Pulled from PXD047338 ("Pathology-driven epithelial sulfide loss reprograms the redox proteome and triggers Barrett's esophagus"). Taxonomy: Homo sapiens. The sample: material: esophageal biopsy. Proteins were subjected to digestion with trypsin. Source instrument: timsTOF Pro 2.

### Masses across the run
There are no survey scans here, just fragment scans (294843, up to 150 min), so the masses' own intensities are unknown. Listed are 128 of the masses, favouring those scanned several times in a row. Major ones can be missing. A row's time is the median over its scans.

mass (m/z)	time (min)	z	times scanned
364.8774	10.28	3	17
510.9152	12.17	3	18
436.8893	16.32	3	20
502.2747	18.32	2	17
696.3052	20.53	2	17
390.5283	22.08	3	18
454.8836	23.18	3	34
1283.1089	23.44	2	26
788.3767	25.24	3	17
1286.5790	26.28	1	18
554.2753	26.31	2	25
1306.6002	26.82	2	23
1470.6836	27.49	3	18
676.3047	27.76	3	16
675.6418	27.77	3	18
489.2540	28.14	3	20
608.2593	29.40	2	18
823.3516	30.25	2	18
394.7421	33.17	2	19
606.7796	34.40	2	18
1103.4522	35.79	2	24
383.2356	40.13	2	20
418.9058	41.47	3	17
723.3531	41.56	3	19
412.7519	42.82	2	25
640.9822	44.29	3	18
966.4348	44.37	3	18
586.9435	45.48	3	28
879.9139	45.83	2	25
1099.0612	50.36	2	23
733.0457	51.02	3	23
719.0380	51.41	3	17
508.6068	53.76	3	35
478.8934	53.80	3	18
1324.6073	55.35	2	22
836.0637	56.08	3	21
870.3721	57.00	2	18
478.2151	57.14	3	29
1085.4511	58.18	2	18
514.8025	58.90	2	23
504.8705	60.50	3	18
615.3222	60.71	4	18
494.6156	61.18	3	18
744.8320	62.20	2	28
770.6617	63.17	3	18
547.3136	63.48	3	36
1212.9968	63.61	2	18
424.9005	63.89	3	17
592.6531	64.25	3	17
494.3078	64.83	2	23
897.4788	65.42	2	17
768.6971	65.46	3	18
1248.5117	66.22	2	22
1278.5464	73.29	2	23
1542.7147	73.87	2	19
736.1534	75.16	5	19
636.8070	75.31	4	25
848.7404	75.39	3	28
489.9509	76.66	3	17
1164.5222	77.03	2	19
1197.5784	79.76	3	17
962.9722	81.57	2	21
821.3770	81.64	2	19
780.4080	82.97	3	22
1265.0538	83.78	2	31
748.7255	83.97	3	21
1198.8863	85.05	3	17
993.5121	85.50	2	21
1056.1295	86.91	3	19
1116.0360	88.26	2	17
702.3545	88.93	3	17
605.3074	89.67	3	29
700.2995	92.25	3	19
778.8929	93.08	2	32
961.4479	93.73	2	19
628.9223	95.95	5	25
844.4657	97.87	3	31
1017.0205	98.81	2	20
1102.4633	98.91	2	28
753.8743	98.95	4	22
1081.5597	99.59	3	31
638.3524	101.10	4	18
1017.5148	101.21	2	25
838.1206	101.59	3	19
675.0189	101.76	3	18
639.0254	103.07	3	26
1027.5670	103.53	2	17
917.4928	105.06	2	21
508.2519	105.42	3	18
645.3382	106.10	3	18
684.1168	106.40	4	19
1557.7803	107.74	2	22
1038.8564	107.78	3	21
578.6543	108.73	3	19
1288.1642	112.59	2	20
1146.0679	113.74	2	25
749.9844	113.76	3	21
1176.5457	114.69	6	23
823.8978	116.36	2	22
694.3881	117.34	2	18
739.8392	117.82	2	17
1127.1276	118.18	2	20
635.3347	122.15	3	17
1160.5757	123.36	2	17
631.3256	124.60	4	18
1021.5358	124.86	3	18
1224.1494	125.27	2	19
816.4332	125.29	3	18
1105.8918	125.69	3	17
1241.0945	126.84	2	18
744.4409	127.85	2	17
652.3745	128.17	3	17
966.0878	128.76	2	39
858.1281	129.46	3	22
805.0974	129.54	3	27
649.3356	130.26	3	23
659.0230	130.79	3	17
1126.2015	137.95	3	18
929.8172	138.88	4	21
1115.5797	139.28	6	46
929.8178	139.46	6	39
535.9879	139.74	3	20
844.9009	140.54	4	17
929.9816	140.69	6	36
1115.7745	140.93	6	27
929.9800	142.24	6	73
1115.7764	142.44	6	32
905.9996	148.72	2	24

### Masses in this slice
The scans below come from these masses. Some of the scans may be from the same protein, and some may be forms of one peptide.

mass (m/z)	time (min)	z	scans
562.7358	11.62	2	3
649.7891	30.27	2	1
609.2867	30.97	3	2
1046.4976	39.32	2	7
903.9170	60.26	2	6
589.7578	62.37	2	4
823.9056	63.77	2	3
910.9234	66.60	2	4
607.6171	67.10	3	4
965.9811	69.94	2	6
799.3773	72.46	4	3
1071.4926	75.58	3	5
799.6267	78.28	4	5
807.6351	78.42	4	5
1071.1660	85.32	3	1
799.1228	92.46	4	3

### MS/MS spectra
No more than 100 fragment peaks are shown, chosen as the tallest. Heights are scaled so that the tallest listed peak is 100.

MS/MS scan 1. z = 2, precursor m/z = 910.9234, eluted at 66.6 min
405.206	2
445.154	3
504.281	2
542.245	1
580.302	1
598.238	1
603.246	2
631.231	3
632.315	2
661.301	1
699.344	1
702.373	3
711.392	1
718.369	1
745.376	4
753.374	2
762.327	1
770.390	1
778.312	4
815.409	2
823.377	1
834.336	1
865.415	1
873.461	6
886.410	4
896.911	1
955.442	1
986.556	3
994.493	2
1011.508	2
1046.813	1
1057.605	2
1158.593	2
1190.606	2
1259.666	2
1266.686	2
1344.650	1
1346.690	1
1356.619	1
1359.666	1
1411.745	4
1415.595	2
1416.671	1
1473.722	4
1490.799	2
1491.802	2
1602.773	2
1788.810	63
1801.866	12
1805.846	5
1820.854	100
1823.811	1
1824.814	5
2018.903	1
Best hit: unassigned

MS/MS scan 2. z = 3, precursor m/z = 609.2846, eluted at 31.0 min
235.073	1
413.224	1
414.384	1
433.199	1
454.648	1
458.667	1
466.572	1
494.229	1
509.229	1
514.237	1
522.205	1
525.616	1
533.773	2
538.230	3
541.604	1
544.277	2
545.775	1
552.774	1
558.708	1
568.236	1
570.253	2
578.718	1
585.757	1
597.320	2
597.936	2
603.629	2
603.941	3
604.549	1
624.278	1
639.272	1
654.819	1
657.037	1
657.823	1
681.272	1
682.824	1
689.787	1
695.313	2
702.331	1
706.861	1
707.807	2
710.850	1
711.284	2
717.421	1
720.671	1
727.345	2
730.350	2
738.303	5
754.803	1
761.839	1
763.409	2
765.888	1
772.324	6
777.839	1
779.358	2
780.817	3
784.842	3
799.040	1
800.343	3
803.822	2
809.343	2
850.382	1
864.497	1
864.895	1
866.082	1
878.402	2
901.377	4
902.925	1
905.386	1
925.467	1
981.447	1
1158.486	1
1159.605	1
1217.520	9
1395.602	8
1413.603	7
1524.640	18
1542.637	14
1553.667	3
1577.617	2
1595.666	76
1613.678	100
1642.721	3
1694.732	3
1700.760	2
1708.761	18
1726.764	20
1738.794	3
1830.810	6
Best hit: VLAEMREQYEAMAER, probability 0.35
Assignments: y13 = 1613.678, y13-H2O = 1595.666, y14 = 1726.764, y12-H2O = 1524.640, y14-H2O = 1708.761, y12 = 1542.637, y11-H2O = 1395.602, y11 = 1413.603, b5 = 544.277, b13(2+) = 761.839

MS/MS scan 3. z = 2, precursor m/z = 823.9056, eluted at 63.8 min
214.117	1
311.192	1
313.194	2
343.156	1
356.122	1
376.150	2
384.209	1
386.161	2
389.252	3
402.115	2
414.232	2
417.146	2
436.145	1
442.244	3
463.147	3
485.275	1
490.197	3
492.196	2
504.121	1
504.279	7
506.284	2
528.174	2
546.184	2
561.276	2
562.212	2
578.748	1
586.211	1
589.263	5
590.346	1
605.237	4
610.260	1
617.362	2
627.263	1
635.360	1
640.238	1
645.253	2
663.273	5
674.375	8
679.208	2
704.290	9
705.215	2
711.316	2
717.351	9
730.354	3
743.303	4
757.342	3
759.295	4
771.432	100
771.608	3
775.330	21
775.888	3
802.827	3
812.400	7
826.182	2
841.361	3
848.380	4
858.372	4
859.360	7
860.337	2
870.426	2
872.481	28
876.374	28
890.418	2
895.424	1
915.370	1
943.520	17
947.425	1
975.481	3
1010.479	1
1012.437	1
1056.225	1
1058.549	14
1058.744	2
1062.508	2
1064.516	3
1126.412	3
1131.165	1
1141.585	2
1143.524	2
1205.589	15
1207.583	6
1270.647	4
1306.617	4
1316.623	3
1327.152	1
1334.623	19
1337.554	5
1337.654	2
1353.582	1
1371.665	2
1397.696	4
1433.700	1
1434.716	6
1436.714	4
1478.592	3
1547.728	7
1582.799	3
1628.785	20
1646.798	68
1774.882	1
Best hit: VNVEM[+15.9949]DATPGIDLTR, probability 0.99
Assignments: y7 = 771.432, p = 1646.798, b8 = 876.374, y8 = 872.481, b7 = 775.330, y12 = 1334.623, y9 = 943.520, y11 = 1205.589, y10 = 1058.549, b6 = 704.290, y13(2+) = 717.351, y6 = 674.375, y14 = 1547.728, y4 = 504.279, b8-NH3 = 859.360, b5 = 589.263, a8 = 848.380, b8-H2O = 858.372, y12-H2O = 1316.623, internal NVEM[+15.9949] = 490.197, y3 = 389.252, internal EM[+15.9949]DA = 463.147, y5 = 617.362, b13 = 1371.665, y11-CH4SO = 1141.585, b11 = 1143.524, internal VEM[+15.9949] = 376.150, y13 = 1433.700, b2 = 214.117, b10-H2O = 1012.437

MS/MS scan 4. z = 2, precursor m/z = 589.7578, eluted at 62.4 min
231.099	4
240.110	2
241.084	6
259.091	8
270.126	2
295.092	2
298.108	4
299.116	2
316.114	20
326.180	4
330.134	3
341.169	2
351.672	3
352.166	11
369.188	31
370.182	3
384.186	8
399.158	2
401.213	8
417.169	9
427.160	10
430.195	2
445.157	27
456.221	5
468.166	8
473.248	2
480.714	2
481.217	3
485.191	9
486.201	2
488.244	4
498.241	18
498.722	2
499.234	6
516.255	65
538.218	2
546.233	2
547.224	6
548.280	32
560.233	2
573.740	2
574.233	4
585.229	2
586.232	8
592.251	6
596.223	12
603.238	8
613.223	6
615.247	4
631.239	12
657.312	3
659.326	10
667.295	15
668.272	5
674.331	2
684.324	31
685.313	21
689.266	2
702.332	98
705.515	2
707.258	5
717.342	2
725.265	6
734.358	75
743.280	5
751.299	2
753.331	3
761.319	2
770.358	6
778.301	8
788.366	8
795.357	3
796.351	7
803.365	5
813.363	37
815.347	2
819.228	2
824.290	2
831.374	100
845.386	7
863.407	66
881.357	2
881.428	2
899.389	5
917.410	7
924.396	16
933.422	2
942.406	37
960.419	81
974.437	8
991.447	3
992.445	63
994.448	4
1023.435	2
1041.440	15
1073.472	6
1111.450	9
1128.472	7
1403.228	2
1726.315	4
Best hit: no confident match

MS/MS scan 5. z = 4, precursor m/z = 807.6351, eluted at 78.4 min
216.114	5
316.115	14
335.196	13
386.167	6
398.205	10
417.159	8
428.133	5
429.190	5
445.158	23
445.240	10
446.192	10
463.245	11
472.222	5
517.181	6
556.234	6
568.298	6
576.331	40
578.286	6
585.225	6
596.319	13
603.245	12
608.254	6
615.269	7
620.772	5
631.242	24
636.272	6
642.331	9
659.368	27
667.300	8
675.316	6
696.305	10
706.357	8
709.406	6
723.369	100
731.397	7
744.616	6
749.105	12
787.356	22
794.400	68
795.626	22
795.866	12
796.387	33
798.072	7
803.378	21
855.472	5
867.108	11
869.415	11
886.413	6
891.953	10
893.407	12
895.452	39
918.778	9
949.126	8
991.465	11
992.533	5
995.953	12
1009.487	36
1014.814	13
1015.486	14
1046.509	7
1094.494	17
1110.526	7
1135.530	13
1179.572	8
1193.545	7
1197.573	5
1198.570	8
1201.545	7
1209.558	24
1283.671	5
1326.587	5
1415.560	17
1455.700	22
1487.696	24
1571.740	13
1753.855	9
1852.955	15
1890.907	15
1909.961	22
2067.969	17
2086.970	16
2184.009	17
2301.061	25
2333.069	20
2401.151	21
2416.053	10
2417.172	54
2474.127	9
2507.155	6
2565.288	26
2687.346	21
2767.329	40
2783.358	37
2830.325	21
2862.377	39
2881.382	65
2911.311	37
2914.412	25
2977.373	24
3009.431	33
Best hit: DAEEW[+15.9949]FHTKSAELNKEVSTNTAM[+15.9949]IQTSK, probability 0.30; or DAEEWFH[+15.9949]TKSAELNKEVSTNTAM[+15.9949]IQTSK, probability 0.10
Assignments for the first candidate: y6 = 723.369, y7 = 794.400, y22-NH3 = 2417.172, y5 = 576.331, y8 = 895.452, y24 = 2783.358, y9 = 1009.487, y6-CH4SO = 659.368, b26-NH3 = 2977.373, b4 = 445.158, y17 = 1909.961, p-NH3(4+) = 803.378, b20 = 2333.069, b3 = 316.115, y3 = 335.196, b15-NH3(2+) = 893.407, y4 = 463.245, y4-H2O = 445.240, y6-NH3 = 706.357, a4 = 417.159, y11-H2O = 1179.572, b10-H2O(2+) = 615.269, y10 = 1110.526, b23(2+) = 1326.587, y11 = 1197.573

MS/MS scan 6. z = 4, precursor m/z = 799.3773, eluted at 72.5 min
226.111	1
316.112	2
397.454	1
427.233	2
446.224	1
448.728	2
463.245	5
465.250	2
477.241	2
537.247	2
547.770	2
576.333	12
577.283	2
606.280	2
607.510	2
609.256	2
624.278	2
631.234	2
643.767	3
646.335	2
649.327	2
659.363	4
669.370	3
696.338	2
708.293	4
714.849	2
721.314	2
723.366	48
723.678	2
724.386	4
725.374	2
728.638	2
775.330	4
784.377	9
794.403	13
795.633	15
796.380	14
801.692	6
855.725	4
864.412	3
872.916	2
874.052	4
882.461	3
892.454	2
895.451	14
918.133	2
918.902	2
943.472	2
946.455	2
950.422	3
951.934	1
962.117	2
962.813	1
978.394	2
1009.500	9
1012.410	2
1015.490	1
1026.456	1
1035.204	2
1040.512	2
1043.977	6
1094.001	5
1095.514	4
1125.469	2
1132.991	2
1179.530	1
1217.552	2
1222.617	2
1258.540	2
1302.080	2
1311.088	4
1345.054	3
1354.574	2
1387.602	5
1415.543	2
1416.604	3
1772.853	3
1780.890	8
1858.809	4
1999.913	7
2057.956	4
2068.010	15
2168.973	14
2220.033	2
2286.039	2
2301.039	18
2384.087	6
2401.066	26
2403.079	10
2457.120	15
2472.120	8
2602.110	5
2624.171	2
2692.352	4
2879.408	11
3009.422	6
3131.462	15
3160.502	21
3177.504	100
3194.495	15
Best hit: not identified

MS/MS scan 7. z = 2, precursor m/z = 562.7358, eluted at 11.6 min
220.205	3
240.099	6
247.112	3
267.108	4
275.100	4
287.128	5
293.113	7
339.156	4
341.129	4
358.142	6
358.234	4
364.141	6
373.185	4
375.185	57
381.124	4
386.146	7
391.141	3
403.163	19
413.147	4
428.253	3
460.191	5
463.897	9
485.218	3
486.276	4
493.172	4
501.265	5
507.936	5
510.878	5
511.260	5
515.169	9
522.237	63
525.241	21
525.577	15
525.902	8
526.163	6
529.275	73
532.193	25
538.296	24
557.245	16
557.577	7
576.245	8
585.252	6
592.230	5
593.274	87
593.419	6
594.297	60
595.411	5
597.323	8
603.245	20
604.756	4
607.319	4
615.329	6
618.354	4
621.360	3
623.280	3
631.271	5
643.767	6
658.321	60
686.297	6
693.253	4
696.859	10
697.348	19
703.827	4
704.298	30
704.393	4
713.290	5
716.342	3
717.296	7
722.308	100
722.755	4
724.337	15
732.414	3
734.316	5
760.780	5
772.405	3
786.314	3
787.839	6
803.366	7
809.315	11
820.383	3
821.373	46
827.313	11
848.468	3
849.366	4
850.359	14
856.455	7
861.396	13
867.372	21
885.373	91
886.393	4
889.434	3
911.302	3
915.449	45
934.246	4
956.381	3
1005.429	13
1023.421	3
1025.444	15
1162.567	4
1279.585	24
Best hit: [-18.0106]-EQYEAM[+15.9949]AER, probability 0.30
Assignments: y7 = 885.373, y5 = 593.274, y5-CH4SO = 529.275, y4 = 522.237, y6-CH4SO = 658.321, y7-H2O = 867.372, b5 = 603.245, b3 = 403.163, y5-NH3 = 576.245, b2 = 240.099

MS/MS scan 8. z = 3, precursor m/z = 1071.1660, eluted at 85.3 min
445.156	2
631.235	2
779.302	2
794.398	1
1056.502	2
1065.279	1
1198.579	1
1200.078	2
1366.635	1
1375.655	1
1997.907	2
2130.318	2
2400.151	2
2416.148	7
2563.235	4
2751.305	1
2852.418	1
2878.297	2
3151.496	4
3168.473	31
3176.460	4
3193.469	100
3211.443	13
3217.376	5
Best hit: DAEEWFHTKSAELNKEVSTNTAM[+15.9949]IQTSK, probability 0.60
Assignments: y23-H2O = 2563.235, b4 = 445.156, b17-NH3 = 1997.907, b5 = 631.235, b21-H2O = 2400.151, y24-NH3(2+) = 1375.655, b24-NH3(2+) = 1366.635, y7 = 794.398

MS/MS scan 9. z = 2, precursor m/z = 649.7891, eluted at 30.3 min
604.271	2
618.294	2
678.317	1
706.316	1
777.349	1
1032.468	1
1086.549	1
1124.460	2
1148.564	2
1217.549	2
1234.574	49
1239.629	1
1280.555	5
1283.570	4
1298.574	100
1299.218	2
Best hit: REQYEAM[+15.9949]AER, probability 0.70
Assignments: p = 1298.574, b9 = 1124.460, a5 = 678.317, b5 = 706.316, b6 = 777.349

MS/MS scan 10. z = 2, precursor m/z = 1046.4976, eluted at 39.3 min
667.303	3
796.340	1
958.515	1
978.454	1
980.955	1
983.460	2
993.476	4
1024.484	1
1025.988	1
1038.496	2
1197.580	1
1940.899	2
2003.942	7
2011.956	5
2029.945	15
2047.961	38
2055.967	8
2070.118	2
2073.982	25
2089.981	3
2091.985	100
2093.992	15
Best hit: SAELNKEVSTNTAM[+15.9949]IQTSK, carrying an aluminium ion in place of three protons (+23.958 Da) at an undetermined site, probability 0.40
Assignments: p = 2091.985, b6 = 667.303, y11 = 1197.580, b7 = 796.340

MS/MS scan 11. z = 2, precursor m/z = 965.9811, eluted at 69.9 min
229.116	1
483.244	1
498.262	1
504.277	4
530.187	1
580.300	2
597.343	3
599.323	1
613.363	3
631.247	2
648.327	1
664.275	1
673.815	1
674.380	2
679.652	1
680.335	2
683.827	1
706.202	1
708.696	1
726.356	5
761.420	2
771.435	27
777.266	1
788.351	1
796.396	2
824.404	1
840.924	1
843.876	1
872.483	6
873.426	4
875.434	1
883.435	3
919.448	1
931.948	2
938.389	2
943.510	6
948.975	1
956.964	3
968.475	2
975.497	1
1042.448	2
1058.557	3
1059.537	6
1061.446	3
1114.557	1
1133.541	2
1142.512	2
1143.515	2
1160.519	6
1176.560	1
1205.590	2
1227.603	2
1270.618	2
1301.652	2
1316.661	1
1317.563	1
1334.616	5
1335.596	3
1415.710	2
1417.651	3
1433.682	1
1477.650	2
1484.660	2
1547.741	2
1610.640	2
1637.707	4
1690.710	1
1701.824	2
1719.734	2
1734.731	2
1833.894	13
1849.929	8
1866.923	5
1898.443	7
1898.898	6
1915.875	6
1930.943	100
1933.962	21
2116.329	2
Relative to scan 3, the neutral mass is about 284.15 Da heavier. Recurring here: scan 3's y7, y8, y9, y10, y11, y12, y13 and y14. Moved by the same mass: that scan's b2 to 498.262 (b5 here), b5 to 873.426 (b8 here), b8 to 1160.519 (b11 here).
Best hit: VGQVNVEM[+15.9949]DATPGIDLTR, probability 0.99
Assignments: p = 1930.943, y7 = 771.435, b11 = 1160.519, y8 = 872.483, y9 = 943.510, y12 = 1334.616, y4 = 504.277, b8 = 873.426, b6 = 597.343, p-H2O(2+) = 956.964, y10 = 1058.557, y14 = 1547.741, b6-NH3 = 580.300, y11 = 1205.590, y6 = 674.380, y13-H2O = 1415.710, y12-CH4SO = 1270.618, b11-NH3 = 1143.515, b11-H2O = 1142.512, b10-NH3 = 1042.448, y13 = 1433.682, b5 = 498.262

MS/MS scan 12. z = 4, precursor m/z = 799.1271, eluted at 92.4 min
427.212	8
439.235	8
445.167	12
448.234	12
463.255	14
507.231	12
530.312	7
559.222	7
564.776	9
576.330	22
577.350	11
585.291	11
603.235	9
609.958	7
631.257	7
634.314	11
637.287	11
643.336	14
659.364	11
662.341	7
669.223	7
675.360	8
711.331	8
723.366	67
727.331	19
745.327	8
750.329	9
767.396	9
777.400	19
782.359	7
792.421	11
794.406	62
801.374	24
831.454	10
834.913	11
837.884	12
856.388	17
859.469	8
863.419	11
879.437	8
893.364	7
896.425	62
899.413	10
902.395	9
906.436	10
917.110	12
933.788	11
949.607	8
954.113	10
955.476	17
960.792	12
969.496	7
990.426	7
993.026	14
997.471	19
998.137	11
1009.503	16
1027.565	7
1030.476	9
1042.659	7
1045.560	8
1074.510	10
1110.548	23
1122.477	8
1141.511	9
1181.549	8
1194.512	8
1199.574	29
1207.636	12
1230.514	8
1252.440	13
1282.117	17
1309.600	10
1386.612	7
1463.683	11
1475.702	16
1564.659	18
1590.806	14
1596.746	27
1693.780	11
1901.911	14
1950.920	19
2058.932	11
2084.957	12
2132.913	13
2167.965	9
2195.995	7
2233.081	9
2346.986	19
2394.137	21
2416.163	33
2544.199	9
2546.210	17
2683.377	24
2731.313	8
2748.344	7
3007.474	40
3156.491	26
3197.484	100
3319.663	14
Best hit: DAEEWFHT[-18.0106]KSAELNKEVSTNTAM[+15.9949]IQTSK, probability 0.15; or DAEEWFHTKS[-18.0106]AELNKEVSTNTAM[+15.9949]IQTSK, probability 0.10
Assignments for the first candidate: y6 = 723.366, y7 = 794.406, y26 = 3007.474, y10 = 1110.548, y5 = 576.330, y14(2+) = 777.400, y17(2+) = 955.476, y23-NH3 = 2546.210, y9 = 1009.503, y4 = 463.255, y8(2+) = 448.234, y24(3+) = 917.110, b23(2+) = 1309.600, b19-NH3 = 2167.965, b20-NH3(2+) = 1141.511, b24 = 2731.313

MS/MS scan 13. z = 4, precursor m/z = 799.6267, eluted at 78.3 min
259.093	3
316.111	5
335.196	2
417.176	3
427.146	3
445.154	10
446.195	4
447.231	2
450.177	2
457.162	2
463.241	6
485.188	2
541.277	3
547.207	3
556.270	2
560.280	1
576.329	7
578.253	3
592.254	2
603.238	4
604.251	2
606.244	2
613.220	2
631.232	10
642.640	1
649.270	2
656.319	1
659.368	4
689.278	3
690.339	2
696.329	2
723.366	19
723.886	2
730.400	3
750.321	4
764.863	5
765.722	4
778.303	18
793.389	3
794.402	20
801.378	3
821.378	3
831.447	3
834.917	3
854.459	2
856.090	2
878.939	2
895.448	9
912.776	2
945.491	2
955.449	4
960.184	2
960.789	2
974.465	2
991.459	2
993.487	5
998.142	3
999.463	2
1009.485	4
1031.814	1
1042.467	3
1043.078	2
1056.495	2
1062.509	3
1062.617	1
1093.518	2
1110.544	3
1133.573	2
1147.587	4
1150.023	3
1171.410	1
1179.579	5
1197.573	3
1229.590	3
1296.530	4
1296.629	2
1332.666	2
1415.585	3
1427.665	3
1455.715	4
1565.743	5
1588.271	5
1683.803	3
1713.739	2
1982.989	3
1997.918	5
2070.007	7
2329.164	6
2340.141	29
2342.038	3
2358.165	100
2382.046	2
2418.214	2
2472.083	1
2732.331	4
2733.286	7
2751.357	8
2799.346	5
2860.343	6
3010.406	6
Best hit: DAEEWFHTKSAELNKEVSTNTAMIQTSK, probability 0.90
Assignments: b6 = 778.303, b5 = 631.232, b4 = 445.154, y24 = 2751.357, b24 = 2733.286, y5 = 576.329, y4 = 463.241, b3 = 316.111, b17-NH3 = 1997.918, y9 = 993.487, a5 = 603.238, b4-H2O = 427.146, b18-H2O(2+) = 1042.467, b20-H2O(2+) = 1150.023, y3 = 335.196, y22 = 2418.214, y13-H2O(2+) = 696.329, y25(3+) = 960.789, y6-NH3 = 690.339, b17-NH3(2+) = 999.463, b19-NH3(2+) = 1093.518, b5-H2O = 613.220, y18-NH3(2+) = 974.465, b22-NH3 = 2472.083

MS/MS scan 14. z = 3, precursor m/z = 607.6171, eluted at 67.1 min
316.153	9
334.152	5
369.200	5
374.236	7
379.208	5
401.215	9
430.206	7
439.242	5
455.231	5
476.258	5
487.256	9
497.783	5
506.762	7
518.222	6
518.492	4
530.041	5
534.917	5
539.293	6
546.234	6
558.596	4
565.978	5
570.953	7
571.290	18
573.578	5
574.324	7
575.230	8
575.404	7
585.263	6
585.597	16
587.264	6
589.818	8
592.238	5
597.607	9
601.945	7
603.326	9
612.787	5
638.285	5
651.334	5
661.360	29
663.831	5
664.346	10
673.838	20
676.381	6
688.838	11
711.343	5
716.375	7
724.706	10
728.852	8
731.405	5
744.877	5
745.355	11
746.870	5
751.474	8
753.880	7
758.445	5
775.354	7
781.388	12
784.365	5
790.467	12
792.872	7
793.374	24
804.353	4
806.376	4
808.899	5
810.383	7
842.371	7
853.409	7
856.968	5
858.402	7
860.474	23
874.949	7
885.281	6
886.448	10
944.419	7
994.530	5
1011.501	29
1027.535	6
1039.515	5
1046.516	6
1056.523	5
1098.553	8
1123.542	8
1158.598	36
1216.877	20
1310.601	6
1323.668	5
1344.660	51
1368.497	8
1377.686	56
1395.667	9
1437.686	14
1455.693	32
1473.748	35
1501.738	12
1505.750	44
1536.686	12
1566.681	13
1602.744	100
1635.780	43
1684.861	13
Best hit: DAEEW[+15.9949]FHTKSAELNK, probability 0.30
Assignments: y12 = 1505.750, y6 = 661.360, y11(2+) = 688.838, p-NH3(3+) = 601.945, y14(2+) = 853.409, y3 = 374.236, y5 = 574.324, y9 = 1027.535, y13-H2O(2+) = 808.899

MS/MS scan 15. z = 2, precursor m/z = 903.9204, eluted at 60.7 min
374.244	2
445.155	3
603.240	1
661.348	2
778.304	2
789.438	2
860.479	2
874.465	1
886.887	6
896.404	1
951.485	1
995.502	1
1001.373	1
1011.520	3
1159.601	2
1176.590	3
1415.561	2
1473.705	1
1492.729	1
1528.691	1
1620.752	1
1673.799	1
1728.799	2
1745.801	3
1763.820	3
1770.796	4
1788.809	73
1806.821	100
Best hit: DAEEWFHTKSAELNK isolated at M+2, probability 0.80
Assignments: b4 = 445.155, y6 = 661.348, b6 = 778.304, y3 = 374.244, y7 = 789.438

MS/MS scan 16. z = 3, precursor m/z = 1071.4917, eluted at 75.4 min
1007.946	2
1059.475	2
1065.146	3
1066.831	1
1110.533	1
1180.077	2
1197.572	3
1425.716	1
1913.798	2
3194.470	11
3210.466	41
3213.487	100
Best hit: DAEEWFHTKSAELN[+0.9840]KEVSTNTAM[+15.9949]IQTSK, probability 0.30; or DAEEWFHTKSAELNKEVSTNTAM[+15.9949]IQTSK isolated at M+1, probability 0.20
Assignments for the first candidate: y11 = 1197.572, y10 = 1110.533, y13 = 1425.716

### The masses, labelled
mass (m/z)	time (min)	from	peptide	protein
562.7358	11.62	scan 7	[-18.0106]-EQYEAM[+15.9949]AER (only a guess)	KRT13 (or a close relative), a contaminant, if the peptide is right
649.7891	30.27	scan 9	REQYEAM[+15.9949]AER (uncertain)	KRT13 (or a close relative), a contaminant, if the peptide is right
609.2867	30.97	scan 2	VLAEMREQYEAMAER (only a guess)	KRT13 (or a close relative), a contaminant, if the peptide is right
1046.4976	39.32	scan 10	SAELNKEVSTNTAM[+15.9949]IQTSK with an aluminium ion in place of three protons (+23.958 Da); the site is not settled (only a guess)	KRT13 (or a close relative), a contaminant, if the peptide is right
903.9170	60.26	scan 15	DAEEWFHTKSAELNK isolated at M+2 (uncertain)	KRT13 (or a close relative), a contaminant, if the peptide is right
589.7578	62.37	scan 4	not assigned	-
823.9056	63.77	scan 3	VNVEM[+15.9949]DATPGIDLTR	KRT13 (or a close relative), a contaminant
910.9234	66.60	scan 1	not assigned	-
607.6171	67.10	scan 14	DAEEW[+15.9949]FHTKSAELNK (only a guess)	KRT13 (or a close relative), a contaminant, if the peptide is right
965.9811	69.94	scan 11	VGQVNVEM[+15.9949]DATPGIDLTR	KRT13 (or a close relative), a contaminant
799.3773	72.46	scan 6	not assigned	-
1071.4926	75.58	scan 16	DAEEWFHTKSAELN[+0.9840]KEVSTNTAM[+15.9949]IQTSK (only a guess)	KRT13 (or a close relative), a contaminant, if the peptide is right
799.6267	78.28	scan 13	DAEEWFHTKSAELNKEVSTNTAMIQTSK	KRT13 (or a close relative), a contaminant
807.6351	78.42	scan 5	DAEEW[+15.9949]FHTKSAELNKEVSTNTAM[+15.9949]IQTSK (only a guess)	KRT13 (or a close relative), a contaminant, if the peptide is right
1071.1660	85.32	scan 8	DAEEWFHTKSAELNKEVSTNTAM[+15.9949]IQTSK (uncertain)	KRT13 (or a close relative), a contaminant, if the peptide is right
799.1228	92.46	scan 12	DAEEWFHT[-18.0106]KSAELNKEVSTNTAM[+15.9949]IQTSK (only a guess)	KRT13 (or a close relative), a contaminant, if the peptide is right

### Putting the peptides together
- Scans 3, 11 and 13: 3 peptides of Keratin, type I cytoskeletal 13 (KRT13, P13646), a common contaminant. These scans cover residues 255-272 and 291-318 of its 458 residues. Scans 2, 5, 7, 8, 9, 10, 12, 14, 15 and 16 may belong here too.